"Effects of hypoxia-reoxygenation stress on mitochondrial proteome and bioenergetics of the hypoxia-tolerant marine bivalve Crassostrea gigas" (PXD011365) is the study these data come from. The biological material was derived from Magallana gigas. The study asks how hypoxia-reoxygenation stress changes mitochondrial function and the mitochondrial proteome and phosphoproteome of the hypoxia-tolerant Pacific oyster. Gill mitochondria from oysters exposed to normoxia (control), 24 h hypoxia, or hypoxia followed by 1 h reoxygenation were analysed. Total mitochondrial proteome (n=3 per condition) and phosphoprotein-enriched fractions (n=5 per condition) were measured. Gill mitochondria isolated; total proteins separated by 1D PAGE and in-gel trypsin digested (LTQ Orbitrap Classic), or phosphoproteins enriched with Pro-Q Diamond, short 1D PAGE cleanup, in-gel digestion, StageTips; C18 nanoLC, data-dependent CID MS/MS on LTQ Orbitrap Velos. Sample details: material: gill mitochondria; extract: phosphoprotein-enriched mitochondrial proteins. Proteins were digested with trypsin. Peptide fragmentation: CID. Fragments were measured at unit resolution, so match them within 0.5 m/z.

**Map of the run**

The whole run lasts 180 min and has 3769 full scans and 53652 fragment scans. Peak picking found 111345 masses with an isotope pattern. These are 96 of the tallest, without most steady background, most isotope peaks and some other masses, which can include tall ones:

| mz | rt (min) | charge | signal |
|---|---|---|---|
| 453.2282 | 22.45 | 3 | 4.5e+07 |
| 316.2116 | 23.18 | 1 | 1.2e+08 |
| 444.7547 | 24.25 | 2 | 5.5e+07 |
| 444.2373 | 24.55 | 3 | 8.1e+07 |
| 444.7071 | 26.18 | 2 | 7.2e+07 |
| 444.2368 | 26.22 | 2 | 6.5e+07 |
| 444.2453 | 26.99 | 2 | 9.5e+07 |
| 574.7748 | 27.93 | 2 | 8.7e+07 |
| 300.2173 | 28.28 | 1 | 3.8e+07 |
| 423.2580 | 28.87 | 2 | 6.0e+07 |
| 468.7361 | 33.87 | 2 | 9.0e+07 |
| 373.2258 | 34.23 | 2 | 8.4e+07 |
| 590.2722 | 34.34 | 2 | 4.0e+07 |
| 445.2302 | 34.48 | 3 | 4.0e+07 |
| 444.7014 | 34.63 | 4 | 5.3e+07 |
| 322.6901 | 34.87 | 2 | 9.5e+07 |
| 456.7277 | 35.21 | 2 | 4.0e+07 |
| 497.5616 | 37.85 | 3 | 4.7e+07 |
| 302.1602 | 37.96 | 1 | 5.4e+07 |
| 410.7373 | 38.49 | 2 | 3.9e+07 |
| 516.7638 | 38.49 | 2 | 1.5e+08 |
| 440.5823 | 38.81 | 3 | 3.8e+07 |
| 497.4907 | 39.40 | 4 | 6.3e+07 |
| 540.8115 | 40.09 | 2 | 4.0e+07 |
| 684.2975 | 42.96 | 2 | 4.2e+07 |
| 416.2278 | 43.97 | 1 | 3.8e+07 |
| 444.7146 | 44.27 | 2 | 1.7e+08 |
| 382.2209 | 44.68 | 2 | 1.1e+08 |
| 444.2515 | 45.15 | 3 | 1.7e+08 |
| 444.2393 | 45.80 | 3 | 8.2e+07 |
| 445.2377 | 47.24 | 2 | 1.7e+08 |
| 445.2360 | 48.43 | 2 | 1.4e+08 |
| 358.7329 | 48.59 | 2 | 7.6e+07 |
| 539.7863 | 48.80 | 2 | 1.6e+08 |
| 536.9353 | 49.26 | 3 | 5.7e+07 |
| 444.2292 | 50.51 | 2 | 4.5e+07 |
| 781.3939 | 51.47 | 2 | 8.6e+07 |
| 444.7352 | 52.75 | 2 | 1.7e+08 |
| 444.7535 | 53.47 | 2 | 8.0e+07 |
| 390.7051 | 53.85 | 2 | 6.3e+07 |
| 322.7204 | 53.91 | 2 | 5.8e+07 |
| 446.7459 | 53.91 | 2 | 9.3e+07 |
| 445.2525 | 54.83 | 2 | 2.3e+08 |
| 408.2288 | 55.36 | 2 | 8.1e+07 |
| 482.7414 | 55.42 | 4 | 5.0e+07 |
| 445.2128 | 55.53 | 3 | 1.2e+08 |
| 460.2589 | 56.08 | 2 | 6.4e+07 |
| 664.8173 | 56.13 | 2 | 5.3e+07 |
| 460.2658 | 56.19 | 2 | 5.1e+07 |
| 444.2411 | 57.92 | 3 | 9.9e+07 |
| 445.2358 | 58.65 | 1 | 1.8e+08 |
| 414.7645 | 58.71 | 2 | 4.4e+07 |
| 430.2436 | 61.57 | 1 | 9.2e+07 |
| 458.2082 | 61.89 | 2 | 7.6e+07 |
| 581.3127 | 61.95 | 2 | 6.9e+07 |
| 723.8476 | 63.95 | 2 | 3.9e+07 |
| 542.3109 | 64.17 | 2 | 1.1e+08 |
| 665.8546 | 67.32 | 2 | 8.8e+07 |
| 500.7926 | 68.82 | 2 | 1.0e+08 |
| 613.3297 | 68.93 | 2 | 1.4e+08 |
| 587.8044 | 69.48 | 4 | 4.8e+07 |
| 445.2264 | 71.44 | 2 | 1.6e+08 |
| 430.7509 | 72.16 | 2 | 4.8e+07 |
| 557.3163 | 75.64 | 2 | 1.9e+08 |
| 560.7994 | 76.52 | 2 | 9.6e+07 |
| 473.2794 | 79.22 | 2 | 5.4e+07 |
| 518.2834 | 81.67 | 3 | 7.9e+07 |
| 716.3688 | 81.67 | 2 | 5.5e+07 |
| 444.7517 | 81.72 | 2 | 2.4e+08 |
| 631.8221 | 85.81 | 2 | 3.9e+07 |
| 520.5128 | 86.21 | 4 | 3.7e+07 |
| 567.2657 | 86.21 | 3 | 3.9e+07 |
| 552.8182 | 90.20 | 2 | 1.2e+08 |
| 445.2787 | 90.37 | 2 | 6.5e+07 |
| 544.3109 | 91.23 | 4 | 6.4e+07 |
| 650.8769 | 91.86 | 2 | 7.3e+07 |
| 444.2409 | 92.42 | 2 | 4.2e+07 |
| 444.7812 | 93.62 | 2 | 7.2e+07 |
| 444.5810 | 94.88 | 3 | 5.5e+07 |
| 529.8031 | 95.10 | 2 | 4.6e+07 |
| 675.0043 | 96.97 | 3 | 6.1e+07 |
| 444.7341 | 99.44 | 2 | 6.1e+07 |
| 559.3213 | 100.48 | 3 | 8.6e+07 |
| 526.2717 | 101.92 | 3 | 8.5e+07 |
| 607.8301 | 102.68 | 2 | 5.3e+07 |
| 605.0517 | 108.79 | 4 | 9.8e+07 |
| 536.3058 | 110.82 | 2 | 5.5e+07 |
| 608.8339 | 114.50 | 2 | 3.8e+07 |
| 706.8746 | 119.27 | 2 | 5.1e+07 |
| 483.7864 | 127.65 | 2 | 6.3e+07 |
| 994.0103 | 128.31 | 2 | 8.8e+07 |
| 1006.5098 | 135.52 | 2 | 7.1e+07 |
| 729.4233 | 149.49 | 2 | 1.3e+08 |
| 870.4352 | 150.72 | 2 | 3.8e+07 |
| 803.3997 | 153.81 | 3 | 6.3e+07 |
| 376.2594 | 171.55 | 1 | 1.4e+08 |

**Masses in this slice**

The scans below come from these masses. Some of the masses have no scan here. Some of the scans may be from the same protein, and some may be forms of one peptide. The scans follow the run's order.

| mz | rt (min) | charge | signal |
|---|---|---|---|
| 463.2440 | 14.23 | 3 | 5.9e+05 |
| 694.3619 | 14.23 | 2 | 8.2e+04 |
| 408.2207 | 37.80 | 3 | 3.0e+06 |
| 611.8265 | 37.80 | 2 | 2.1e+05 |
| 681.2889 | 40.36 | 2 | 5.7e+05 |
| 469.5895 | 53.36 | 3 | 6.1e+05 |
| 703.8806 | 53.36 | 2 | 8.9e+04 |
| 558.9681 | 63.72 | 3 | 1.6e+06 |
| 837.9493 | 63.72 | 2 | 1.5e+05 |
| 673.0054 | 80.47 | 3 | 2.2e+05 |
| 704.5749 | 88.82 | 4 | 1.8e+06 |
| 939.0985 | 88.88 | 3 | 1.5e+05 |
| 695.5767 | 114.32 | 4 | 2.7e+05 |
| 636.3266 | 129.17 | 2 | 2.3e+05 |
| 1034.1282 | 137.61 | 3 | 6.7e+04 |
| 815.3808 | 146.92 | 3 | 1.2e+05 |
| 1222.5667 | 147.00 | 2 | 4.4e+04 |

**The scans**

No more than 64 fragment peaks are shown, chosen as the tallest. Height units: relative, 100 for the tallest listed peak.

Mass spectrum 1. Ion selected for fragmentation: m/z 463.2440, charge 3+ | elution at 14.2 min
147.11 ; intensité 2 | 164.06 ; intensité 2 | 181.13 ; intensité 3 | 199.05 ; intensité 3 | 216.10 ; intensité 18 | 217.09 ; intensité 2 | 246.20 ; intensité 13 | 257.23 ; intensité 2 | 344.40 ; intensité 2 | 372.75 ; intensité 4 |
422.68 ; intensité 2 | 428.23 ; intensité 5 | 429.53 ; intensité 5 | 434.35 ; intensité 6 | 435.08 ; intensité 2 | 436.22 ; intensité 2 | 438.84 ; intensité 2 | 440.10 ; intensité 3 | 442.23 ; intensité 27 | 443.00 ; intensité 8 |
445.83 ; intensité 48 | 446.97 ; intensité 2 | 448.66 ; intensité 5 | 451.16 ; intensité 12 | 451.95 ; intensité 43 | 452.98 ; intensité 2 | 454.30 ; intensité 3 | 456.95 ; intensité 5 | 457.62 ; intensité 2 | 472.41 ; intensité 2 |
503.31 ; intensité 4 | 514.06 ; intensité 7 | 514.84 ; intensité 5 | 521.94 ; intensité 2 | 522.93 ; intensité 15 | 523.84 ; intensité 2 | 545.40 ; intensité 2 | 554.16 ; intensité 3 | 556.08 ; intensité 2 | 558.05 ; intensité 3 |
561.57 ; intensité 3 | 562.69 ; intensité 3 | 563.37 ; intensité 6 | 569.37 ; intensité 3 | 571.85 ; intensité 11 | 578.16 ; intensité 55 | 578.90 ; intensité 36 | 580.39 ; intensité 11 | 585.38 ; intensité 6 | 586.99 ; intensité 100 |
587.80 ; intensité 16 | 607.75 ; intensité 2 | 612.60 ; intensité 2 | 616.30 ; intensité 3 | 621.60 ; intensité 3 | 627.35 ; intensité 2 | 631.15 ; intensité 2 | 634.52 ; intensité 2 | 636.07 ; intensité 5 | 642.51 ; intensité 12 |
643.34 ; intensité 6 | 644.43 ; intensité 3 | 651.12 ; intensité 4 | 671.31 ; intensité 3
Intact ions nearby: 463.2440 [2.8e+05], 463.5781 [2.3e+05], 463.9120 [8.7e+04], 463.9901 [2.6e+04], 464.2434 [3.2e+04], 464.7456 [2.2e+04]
Top hit: SQQQGDKLQEVK
Chance of being right: 99%
Assigned peaks:
| m/z | ion |
|---|---|
| 216.10 | b2 |
| 246.20 | y2 |
| 372.75 | y6^2 |
| 503.31 | y4 |
| 522.93 | y9^2 |
| 571.85 | b10^2 |
| 586.99 | y10^2 |
| 616.30 | y5 |

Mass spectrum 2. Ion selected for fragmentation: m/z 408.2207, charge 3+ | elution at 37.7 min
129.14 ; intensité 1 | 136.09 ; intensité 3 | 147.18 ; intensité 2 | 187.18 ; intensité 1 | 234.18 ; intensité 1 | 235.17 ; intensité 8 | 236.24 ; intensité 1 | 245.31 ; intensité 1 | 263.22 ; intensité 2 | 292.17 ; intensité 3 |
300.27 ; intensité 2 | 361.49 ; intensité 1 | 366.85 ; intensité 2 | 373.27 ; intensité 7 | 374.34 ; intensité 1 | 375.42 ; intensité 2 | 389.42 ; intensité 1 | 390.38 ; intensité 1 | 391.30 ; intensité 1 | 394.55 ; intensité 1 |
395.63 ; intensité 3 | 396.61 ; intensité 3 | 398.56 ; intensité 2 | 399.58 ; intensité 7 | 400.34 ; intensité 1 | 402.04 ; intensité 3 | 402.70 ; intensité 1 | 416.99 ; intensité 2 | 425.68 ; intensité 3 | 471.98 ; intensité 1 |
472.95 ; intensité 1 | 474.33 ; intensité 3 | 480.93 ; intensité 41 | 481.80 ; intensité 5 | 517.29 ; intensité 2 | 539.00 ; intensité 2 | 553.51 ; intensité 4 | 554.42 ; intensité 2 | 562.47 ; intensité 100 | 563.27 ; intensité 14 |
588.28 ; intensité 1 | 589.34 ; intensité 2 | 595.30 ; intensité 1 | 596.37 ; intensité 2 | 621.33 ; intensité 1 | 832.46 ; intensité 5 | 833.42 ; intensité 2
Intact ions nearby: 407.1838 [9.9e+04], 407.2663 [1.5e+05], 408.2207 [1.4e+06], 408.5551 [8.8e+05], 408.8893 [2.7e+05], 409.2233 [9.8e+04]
Top hit: VYKPNFTPEK
Chance of being right: 99%
Assigned peaks:
| m/z | ion |
|---|---|
| 136.09 | Y immonium |
| 235.17 | a2 |
| 263.22 | b2 |
| 425.68 | b7^2 |
| 480.93 | y8^2 |
| 553.51 | y9-18^2 |
| 562.47 | y9^2 |

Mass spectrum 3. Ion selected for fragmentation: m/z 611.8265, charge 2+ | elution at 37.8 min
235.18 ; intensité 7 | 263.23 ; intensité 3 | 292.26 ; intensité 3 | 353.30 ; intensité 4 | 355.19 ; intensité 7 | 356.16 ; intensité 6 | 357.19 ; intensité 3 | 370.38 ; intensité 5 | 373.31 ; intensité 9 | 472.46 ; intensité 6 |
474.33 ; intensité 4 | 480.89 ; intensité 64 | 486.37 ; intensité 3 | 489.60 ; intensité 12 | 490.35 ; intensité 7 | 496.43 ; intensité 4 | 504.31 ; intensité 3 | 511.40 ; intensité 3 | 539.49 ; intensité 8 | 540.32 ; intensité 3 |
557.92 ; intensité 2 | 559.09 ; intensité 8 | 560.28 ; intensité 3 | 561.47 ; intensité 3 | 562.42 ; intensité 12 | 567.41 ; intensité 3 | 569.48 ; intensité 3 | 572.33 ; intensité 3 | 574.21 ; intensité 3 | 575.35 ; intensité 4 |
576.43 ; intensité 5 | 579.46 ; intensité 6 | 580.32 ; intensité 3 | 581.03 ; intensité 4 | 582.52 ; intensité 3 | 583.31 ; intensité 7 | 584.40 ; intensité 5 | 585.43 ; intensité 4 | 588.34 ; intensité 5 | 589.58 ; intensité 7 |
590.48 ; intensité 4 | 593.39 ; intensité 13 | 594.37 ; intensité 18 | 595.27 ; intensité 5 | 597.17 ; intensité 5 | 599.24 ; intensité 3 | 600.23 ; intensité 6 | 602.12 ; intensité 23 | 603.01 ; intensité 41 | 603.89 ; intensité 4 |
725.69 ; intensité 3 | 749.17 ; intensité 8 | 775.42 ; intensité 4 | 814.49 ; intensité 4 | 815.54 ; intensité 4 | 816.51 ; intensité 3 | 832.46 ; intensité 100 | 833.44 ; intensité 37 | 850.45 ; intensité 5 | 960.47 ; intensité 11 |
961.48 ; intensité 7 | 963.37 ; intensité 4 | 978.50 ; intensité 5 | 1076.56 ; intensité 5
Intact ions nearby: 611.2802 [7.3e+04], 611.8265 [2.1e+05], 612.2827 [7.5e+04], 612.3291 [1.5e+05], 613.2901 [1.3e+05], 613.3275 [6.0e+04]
Same neutral mass as scan 2, at another charge and at about the same time. Shared peaks include scan 2's b2, y8^2 and y9^2.
Top hit: VYKPNFTPEK
Chance of being right: 99%
Assigned peaks:
| m/z | ion |
|---|---|
| 235.18 | a2 |
| 263.23 | b2 |
| 355.19 | y3-18 |
| 373.31 | y3 or b3-18 |
| 480.89 | y8^2 |
| 562.42 | y9^2 |
| 602.12 | b5 |
| 603.01 | prec-18^2 |
| 832.46 | y7 |
| 833.44 | y7+i |
| 850.45 | b7 |
| 960.47 | y8 |
| 961.48 | y8+i |
| 1076.56 | b9 |

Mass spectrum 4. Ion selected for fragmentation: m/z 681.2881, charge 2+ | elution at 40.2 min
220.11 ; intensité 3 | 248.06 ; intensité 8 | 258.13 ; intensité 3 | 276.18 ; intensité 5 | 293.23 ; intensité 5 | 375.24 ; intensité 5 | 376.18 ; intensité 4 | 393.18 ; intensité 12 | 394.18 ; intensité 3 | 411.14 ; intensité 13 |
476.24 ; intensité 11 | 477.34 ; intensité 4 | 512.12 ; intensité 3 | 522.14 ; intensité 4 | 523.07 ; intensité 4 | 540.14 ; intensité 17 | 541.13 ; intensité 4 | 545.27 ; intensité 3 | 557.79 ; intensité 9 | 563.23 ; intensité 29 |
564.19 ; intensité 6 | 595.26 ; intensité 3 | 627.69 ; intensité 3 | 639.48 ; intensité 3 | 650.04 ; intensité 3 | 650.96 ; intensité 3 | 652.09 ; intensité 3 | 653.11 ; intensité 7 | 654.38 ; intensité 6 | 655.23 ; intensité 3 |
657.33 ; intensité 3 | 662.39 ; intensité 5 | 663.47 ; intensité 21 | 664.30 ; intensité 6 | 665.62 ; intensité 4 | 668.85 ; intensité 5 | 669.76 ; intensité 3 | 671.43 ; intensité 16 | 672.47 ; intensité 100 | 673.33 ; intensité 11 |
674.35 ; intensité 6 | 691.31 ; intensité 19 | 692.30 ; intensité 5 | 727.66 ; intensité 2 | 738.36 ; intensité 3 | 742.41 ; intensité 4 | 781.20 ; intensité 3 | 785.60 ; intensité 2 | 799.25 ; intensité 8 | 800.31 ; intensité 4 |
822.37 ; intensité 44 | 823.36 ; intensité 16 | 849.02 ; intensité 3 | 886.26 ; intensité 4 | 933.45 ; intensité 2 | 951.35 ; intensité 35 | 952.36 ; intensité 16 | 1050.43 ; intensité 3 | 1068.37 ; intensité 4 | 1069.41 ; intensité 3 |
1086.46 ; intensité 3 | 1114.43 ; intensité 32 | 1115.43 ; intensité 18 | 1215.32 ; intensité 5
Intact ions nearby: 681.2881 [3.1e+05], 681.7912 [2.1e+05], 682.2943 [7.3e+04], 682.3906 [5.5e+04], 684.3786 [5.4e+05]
Top hit: C[Carbamidomethyl]SYEMQSTVEK
Chance of being right: 99%
Assigned peaks:
| m/z | ion |
|---|---|
| 220.11 | a2 |
| 248.06 | b2 |
| 258.13 | y2-18 |
| 276.18 | y2 |
| 375.24 | y3 |
| 393.18 | b3-18 |
| 394.18 | b3-18+i |
| 411.14 | b3 |
| 476.24 | y4 |
| 477.34 | y4+i |
| 512.12 | a4 |
| 522.14 | b4-18 |
| 540.14 | b4 |
| 541.13 | b4+i |
| 545.27 | y5-18 |
| 557.79 | y9^2 |
| 563.23 | y5 |
| 564.19 | y5+i |
| 653.11 | b5-18 |
| 672.47 | prec-18^2 |
| 691.31 | y6 |
| 692.30 | y6+i |
| 781.20 | b6-18 |
| 799.25 | b6 |
| 800.31 | b6+i |
| 822.37 | y7 |
| 823.36 | y7+i |
| 886.26 | b7 |
| 933.45 | y8-18 |
| 951.35 | y8 |
| 952.36 | y8+i |
| 1068.37 | b9-18 |
| 1086.46 | b9 |
| 1114.43 | y9 |
| 1115.43 | y9+i |
| 1215.32 | b10 |

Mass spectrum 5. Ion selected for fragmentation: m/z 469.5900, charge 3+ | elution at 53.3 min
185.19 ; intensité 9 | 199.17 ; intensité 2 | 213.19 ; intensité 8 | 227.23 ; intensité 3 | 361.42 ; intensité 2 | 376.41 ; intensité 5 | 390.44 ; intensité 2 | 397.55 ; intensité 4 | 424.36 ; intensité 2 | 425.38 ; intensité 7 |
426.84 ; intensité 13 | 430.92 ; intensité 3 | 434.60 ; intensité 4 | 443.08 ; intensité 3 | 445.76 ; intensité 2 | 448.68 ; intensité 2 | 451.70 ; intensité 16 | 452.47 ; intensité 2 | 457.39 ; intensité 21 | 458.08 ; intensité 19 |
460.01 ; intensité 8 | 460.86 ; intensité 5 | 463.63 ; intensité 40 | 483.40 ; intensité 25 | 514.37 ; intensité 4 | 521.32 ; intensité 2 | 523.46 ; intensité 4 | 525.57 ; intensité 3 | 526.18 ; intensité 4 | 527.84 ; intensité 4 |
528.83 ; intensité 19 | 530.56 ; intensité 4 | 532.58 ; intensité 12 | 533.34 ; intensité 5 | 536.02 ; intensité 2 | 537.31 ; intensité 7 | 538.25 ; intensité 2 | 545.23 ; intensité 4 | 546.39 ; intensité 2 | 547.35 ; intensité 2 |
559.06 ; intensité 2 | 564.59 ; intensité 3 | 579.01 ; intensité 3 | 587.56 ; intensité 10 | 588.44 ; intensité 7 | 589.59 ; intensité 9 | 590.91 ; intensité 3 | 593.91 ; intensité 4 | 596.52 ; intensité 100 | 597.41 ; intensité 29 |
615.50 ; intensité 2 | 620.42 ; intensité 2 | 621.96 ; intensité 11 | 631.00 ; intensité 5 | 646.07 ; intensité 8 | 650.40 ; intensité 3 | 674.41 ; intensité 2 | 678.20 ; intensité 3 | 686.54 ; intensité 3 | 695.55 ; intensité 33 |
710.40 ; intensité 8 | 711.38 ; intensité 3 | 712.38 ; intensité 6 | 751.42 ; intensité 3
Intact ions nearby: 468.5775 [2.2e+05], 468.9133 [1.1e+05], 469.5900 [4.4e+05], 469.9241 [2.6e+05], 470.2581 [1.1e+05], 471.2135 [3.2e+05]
Top hit: QTLVLTTEMKDK
Chance of being right: 99%
Assigned peaks:
| m/z | ion |
|---|---|
| 426.84 | y7^2 |
| 463.63 | prec-18^3 |
| 483.40 | y8^2 |
| 521.32 | y4 |
| 532.58 | y9^2 |
| 589.59 | y10^2 |
| 621.96 | b11-18^2 |
| 650.40 | y5 |
| 751.42 | y6 |

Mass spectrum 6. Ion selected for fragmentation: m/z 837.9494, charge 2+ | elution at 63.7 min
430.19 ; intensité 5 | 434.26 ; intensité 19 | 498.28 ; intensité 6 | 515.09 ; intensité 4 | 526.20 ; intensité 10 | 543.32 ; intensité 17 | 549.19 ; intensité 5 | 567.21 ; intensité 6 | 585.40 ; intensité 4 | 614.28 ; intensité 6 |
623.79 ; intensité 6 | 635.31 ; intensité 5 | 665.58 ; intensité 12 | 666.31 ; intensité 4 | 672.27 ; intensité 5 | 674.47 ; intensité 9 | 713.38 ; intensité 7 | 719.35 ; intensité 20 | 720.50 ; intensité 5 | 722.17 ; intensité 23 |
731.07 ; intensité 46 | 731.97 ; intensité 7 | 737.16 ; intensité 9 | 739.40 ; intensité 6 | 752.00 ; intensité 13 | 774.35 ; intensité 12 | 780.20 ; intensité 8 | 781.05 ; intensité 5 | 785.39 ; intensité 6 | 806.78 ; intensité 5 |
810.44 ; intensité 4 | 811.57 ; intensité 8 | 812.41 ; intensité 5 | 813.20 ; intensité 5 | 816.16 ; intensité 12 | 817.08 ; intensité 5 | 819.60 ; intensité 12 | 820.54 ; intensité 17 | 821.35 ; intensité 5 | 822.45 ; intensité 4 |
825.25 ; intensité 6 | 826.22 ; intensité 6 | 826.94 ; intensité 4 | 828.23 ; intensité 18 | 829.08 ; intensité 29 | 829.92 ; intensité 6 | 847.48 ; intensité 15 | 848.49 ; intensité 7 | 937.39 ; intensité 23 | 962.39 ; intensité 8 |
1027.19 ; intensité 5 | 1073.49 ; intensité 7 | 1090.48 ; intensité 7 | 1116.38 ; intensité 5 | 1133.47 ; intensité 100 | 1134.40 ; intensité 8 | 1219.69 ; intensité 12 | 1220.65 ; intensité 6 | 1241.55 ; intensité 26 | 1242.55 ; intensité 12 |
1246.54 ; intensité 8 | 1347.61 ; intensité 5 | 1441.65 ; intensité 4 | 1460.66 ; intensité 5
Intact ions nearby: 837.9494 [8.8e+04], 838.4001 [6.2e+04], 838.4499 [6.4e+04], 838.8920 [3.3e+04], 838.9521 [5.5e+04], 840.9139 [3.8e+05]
Top hit: TIIQEQDKGLDSLSK
Chance of being right: 99%
Assigned peaks:
| m/z | ion |
|---|---|
| 434.26 | y4 |
| 549.19 | y5 |
| 567.21 | b5-18 |
| 585.40 | b5 |
| 674.47 | y12^2 |
| 713.38 | b6 |
| 719.35 | y7 |
| 720.50 | y7+i |
| 731.07 | y13^2 |
| 810.44 | b7-18 |
| 828.23 | b7 |
| 829.08 | prec-18^2 |
| 847.48 | y8 |
| 848.49 | y8+i |
| 962.39 | y9 |
| 1073.49 | y10-17 |
| 1090.48 | y10 |
| 1219.69 | y11 |
| 1220.65 | y11+i |
| 1241.55 | b11 |
| 1242.55 | b11+i |
| 1347.61 | y12 |
| 1441.65 | b13 |
| 1460.66 | y13 |

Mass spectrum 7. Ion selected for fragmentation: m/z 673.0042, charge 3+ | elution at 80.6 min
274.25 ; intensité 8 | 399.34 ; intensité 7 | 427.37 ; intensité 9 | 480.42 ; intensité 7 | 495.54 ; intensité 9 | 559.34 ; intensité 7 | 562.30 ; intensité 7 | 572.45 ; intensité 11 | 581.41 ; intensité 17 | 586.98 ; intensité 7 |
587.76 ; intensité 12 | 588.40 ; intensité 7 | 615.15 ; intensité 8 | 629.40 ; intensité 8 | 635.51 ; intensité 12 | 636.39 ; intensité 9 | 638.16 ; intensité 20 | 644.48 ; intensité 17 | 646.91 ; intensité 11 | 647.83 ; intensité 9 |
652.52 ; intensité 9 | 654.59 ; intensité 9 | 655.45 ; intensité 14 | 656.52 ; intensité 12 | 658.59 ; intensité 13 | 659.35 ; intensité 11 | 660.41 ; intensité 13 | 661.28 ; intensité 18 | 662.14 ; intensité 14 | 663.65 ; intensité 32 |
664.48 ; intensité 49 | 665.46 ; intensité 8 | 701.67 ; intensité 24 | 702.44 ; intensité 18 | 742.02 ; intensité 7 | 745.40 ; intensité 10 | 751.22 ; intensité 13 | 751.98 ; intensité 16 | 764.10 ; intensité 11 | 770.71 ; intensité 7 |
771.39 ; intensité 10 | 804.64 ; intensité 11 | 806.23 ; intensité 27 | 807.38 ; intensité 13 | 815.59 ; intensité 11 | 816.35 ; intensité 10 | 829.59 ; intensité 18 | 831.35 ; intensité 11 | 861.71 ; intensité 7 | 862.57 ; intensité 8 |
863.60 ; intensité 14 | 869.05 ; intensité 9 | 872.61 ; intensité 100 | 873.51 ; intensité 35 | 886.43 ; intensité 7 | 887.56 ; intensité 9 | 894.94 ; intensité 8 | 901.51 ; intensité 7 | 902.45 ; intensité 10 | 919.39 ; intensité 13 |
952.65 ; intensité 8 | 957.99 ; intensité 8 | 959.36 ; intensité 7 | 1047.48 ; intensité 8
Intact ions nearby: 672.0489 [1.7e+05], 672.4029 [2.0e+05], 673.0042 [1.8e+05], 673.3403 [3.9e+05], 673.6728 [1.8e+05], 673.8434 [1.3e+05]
Top hit: LC[Carbamidomethyl]NQVDISKQGLEDEIR
Chance of being right: 99%
Assigned peaks:
| m/z | ion |
|---|---|
| 274.25 | b2 |
| 399.34 | y3-18 |
| 480.42 | y8^2 |
| 587.76 | y10^2 |
| 615.15 | b5 |
| 635.51 | y16^3 or y11-18^2 |
| 644.48 | y11^2 |
| 661.28 | y5 |
| 815.59 | y14^2 |
| 831.35 | y7 |
| 872.61 | y15^2 |
| 952.65 | y16^2 |
| 959.36 | y8 |

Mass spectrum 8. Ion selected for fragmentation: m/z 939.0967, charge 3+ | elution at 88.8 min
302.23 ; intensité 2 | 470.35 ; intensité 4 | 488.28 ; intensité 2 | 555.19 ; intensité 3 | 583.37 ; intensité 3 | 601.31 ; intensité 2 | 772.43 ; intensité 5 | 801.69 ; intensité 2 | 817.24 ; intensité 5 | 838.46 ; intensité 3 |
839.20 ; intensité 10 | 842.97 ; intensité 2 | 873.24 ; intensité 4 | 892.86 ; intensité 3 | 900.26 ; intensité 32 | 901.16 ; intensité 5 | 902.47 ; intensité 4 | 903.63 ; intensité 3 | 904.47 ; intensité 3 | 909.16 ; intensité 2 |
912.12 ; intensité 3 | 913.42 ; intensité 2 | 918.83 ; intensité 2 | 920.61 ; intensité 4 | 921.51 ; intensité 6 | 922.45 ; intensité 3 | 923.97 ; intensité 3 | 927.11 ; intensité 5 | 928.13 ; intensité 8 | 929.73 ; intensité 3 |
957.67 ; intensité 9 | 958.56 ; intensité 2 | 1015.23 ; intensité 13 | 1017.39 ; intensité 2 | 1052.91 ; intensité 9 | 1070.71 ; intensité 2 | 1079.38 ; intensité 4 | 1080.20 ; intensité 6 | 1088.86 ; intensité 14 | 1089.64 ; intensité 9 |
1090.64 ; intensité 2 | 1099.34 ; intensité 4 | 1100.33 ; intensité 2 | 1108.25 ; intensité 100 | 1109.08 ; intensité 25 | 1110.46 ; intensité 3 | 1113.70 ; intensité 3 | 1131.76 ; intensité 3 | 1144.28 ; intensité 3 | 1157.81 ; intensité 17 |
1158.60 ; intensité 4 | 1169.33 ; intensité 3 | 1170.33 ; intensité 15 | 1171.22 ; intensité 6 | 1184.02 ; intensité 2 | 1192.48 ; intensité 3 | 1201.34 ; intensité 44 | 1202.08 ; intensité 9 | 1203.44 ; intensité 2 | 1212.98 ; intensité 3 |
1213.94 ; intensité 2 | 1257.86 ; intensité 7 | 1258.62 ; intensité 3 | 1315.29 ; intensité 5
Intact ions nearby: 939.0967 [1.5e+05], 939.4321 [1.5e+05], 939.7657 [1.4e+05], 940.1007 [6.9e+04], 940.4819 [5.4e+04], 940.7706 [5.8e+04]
Top hit: WDISVGEDDPEEVEQVKEQHYQR
Chance of being right: 90%
Assigned peaks:
| m/z | ion |
|---|---|
| 583.37 | b5-18 |
| 601.31 | b5 |
| 839.20 | y21^3 |
| 900.26 | y14^2 |
| 902.47 | b8 |
| 957.67 | y15^2 |
| 1015.23 | y16^2 |
| 1017.39 | b9 |
| 1108.25 | y18^2 |
| 1157.81 | y19^2 |
| 1201.34 | y20^2 |
| 1315.29 | y22^2 |

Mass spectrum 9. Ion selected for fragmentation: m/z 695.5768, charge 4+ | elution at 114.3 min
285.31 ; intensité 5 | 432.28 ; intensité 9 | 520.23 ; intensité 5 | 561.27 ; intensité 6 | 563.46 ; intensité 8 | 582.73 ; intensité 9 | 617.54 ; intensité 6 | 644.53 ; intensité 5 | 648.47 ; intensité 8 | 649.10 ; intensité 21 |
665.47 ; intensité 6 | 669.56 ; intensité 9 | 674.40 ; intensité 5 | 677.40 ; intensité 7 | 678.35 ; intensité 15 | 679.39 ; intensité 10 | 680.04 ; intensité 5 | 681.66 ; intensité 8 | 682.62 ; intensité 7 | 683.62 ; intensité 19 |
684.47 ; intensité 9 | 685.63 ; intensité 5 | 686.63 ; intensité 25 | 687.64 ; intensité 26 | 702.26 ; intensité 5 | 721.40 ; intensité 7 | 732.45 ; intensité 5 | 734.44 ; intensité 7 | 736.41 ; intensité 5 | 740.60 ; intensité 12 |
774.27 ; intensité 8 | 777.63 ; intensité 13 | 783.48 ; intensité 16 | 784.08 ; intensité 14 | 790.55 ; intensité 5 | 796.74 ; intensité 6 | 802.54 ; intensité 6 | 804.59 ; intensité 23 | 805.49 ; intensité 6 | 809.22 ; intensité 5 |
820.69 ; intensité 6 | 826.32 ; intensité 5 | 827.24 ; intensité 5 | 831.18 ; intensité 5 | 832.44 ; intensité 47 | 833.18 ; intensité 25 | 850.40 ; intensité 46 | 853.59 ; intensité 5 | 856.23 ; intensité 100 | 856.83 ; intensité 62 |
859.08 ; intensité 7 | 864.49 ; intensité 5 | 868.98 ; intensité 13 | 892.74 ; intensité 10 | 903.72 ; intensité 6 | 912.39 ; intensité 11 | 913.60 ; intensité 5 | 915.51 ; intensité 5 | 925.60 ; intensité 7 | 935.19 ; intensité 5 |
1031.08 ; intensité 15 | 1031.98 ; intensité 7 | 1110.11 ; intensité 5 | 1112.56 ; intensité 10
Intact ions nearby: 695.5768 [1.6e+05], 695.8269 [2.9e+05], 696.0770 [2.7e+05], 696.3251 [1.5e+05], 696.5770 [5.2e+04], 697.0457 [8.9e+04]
Top hit: NVAFEGTPNLEGFYDFN[Deamidated]SKDETKR
Chance of being right: 80%
Could also be: NVAFEGTPNLEGFYDFNSKDETKR[Deamidated] (prob. 5%)
Assigned peaks for the leading candidate:
| m/z | ion |
|---|---|
| 432.28 | b4 |
| 561.27 | b5 |
| 648.47 | y5 |
| 740.60 | y19^3 |
| 783.48 | y20^3 |
| 804.59 | y13^2 |
| 832.44 | y21^3 |
| 856.23 | y22^3 |
| 868.98 | y14^2 |
| 912.39 | b9-18 |
| 925.60 | y15^2 |
| 1031.08 | y17^2 |
| 1110.11 | y19^2 |

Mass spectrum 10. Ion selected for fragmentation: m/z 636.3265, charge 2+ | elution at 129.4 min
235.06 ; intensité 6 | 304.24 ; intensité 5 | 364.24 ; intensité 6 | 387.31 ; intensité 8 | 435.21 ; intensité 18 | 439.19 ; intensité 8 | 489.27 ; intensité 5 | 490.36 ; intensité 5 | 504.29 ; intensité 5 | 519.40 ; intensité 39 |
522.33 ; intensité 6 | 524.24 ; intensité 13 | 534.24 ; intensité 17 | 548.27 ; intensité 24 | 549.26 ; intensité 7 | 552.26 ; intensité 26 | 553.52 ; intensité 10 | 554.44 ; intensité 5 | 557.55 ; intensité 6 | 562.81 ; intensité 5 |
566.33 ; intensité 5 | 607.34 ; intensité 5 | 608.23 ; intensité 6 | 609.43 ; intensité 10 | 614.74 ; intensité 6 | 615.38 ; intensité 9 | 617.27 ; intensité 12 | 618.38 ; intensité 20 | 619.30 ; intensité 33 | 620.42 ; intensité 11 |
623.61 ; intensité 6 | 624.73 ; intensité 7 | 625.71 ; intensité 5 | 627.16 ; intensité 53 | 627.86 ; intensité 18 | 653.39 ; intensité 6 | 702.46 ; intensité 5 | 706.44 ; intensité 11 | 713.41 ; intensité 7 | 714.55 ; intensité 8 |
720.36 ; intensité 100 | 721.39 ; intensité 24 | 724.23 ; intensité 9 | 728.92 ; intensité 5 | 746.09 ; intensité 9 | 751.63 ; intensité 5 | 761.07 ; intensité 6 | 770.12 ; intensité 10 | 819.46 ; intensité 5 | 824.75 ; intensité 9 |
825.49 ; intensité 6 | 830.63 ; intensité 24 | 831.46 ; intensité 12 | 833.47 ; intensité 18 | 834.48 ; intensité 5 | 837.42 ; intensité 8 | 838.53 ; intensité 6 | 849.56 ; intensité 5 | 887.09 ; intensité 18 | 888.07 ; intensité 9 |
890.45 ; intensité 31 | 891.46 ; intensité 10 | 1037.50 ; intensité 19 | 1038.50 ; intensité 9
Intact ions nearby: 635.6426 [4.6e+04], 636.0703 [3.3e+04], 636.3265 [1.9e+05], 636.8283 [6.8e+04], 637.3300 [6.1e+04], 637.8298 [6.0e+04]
Top hit: FSFGITALMER
Chance of being right: 99%
Assigned peaks:
| m/z | ion |
|---|---|
| 235.06 | b2 |
| 304.24 | y2 |
| 364.24 | b3-18 |
| 435.21 | y3 |
| 439.19 | b4 |
| 519.40 | y9^2 |
| 524.24 | a5 |
| 534.24 | b5-18 |
| 548.27 | y4 |
| 549.26 | y4+i |
| 552.26 | b5 |
| 562.81 | y10^2 |
| 619.30 | y5 |
| 620.42 | y5+i |
| 627.16 | prec-18^2 |
| 653.39 | b6 |
| 706.44 | b7-18 |
| 720.36 | y6 |
| 721.39 | y6+i |
| 724.23 | b7 |
| 819.46 | b8-18 |
| 833.47 | y7 |
| 834.48 | y7+i |
| 837.42 | b8 |
| 890.45 | y8 |
| 891.46 | y8+i |
| 1037.50 | y9 |
| 1038.50 | y9+i |

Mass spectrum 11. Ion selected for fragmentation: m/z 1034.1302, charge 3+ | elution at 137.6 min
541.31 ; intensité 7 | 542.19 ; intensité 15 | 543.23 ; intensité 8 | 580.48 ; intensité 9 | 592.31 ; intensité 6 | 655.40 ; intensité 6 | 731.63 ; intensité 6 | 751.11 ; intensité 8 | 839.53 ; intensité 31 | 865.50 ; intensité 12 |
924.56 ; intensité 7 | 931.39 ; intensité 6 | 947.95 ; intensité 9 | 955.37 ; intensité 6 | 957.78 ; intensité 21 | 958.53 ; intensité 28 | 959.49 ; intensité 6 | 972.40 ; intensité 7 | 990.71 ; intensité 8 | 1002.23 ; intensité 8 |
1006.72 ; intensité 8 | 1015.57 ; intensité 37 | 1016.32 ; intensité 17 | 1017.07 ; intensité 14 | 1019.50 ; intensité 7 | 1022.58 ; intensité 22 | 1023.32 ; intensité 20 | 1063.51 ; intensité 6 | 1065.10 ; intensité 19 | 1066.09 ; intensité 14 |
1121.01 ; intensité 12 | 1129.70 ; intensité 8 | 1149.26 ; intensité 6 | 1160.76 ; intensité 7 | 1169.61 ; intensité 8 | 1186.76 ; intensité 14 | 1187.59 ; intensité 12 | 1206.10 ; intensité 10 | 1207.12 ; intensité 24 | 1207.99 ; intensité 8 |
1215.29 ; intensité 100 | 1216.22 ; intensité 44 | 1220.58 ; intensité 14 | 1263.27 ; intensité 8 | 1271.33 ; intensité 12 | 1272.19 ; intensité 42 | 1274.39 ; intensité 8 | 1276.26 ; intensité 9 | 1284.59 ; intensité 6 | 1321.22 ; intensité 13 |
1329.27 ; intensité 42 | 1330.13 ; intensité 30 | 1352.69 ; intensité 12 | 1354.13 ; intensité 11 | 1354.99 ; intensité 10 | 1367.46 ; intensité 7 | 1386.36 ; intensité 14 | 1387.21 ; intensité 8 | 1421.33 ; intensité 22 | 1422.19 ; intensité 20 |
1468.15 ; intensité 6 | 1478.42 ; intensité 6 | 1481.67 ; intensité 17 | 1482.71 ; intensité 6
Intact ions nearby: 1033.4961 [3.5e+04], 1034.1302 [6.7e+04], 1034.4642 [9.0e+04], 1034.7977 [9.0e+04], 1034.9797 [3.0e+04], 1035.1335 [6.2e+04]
Top hit: QMAIDIGNEVDGQNDLIDDIGDHMDQTK
Chance of being right: 99%
Assigned peaks:
| m/z | ion |
|---|---|
| 541.31 | b5-18 |
| 542.19 | b5-17 |
| 580.48 | y10^2 |
| 655.40 | b6-17 |
| 751.11 | y13^2 |
| 865.50 | y15^2 |
| 931.39 | y8 |
| 947.95 | y26^3 |
| 955.37 | b9-17 |
| 957.78 | y17^2 |
| 972.40 | b9 |
| 1015.57 | y18^2 |
| 1065.10 | y19^2 |
| 1129.70 | y20^2 |
| 1169.61 | b11-17 |
| 1186.76 | y21^2 |
| 1206.10 | y22-18^2 |
| 1215.29 | y22^2 |
| 1274.39 | y11 |
| 1329.27 | y24^2 |
| 1354.13 | b25-18^2 |
| 1421.33 | y26^2 |

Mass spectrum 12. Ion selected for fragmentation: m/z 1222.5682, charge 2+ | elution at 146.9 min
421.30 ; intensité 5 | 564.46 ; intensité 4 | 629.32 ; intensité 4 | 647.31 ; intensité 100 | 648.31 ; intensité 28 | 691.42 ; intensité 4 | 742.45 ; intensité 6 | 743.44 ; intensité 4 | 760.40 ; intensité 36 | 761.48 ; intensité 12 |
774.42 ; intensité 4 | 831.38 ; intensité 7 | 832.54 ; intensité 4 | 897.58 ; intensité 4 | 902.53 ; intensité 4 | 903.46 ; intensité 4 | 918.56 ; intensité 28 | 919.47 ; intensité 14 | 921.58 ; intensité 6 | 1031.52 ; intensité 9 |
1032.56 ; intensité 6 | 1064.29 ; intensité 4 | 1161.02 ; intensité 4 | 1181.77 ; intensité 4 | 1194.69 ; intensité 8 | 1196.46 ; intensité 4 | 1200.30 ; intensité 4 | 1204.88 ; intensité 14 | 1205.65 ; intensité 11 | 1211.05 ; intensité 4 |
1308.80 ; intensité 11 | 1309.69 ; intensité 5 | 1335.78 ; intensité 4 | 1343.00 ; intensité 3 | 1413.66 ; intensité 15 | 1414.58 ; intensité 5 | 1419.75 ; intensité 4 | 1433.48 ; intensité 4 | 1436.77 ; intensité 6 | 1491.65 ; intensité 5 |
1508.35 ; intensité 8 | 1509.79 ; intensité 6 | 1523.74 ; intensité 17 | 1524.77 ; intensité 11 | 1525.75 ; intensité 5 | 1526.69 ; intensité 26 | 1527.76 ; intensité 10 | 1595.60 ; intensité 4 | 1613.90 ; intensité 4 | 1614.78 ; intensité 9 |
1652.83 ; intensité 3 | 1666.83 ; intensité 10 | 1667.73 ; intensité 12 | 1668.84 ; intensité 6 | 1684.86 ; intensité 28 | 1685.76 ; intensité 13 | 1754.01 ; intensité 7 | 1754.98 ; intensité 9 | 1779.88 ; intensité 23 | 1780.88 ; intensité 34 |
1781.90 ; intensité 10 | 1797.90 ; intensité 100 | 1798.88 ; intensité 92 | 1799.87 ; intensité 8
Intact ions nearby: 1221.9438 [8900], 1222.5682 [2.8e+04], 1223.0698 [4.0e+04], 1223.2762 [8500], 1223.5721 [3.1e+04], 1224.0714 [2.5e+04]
Top hit: DIAEYVTESQNYLSALPENC[Carbamidomethyl]K
Chance of being right: 99%
Assigned peaks:
| m/z | ion |
|---|---|
| 421.30 | y3 |
| 629.32 | y5-18 |
| 647.31 | y5 |
| 648.31 | y5+i |
| 691.42 | b6 |
| 742.45 | y6-18 |
| 760.40 | y6 |
| 761.48 | y6+i |
| 774.42 | b7-18 |
| 831.38 | y7 |
| 832.54 | y7+i |
| 918.56 | y8 |
| 919.47 | y8+i |
| 921.58 | b8 |
| 1031.52 | y9 |
| 1032.56 | y9+i |
| 1194.69 | y10 |
| 1308.80 | y11 |
| 1309.69 | y11+i |
| 1413.66 | b12 |
| 1414.58 | b12+i |
| 1419.75 | y12-17 |
| 1436.77 | y12 |
| 1509.79 | b13-17 |
| 1523.74 | y13 |
| 1524.77 | y13+i |
| 1526.69 | b13 |
| 1527.76 | b13+i |
| 1613.90 | b14 |
| 1652.83 | y14 |
| 1666.83 | b15-18 |
| 1667.73 | b15-17 |
| 1668.84 | b15-17+i |
| 1684.86 | b15 |
| 1685.76 | b15+i |
| 1779.88 | b16-18 |
| 1780.88 | b16-17 |
| 1781.90 | b16-17+i |
| 1797.90 | b16 |
| 1798.88 | b16+i |

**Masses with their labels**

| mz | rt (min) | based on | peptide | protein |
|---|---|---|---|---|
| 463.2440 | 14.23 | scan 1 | SQQQGDKLQEVK | Dynamin-type G domain-containing protein (A0A8W8K3G0) |
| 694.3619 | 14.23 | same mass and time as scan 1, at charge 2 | SQQQGDKLQEVK | Dynamin-type G domain-containing protein (A0A8W8K3G0) |
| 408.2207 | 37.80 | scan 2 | VYKPNFTPEK | 28S ribosomal protein S34, mitochondrial (K1RJH1) |
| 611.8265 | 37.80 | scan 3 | VYKPNFTPEK | 28S ribosomal protein S34, mitochondrial (K1RJH1) |
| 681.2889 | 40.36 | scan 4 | C[Carbamidomethyl]SYEMQSTVEK | Dynamin-type G domain-containing protein (A0A8W8K3G0) |
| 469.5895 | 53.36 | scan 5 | QTLVLTTEMKDK | Dynamin-type G domain-containing protein (A0A8W8K3G0) |
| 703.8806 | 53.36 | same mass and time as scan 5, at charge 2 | QTLVLTTEMKDK | Dynamin-type G domain-containing protein (A0A8W8K3G0) |
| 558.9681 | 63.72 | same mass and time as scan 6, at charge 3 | TIIQEQDKGLDSLSK | Syntaxin-8 (A0A8W8I630) |
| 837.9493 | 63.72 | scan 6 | TIIQEQDKGLDSLSK | Syntaxin-8 (A0A8W8I630) |
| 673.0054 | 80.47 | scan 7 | LC[Carbamidomethyl]NQVDISKQGLEDEIR | Dynamin-type G domain-containing protein (A0A8W8K3G0) |
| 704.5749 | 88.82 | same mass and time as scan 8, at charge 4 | WDISVGEDDPEEVEQVKEQHYQR | Dynamin-type G domain-containing protein (A0A8W8K3G0) |
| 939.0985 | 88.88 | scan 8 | WDISVGEDDPEEVEQVKEQHYQR | Dynamin-type G domain-containing protein (A0A8W8K3G0) |
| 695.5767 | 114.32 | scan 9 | NVAFEGTPNLEGFYDFN[Deamidated]SKDETKR (site uncertain) | 28S ribosomal protein S34, mitochondrial (K1RJH1) |
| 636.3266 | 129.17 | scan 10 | FSFGITALMER | Dynamin-type G domain-containing protein (A0A8W8K3G0) |
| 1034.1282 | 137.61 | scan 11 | QMAIDIGNEVDGQNDLIDDIGDHMDQTK | Syntaxin-8 (A0A8W8I630) |
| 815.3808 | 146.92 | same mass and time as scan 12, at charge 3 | DIAEYVTESQNYLSALPENC[Carbamidomethyl]K | Dynamin-type G domain-containing protein (A0A8W8K3G0) |
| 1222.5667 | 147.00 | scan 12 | DIAEYVTESQNYLSALPENC[Carbamidomethyl]K | Dynamin-type G domain-containing protein (A0A8W8K3G0) |

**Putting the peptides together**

- Scans 1, 4, 5, 7, 8, 10 and 12: 7 peptides of Dynamin-type G domain-containing protein (A0A8W8K3G0, Magallana gigas). These scans cover residues 45-65, 253-275, 378-389, 402-413, 477-487, 540-550 and 681-697 of its 740 residues.
- Scans 2, 3 and 9: 2 peptides of 28S ribosomal protein S34, mitochondrial (CGI_10025756, K1RJH1, Magallana gigas). These scans cover residues 107-116 and 137-160 of its 175 residues.
- Scans 6 and 11: 2 peptides of Syntaxin-8 (A0A8W8I630, Magallana gigas). These scans cover residues 145-159 and 166-193 of its 239 residues.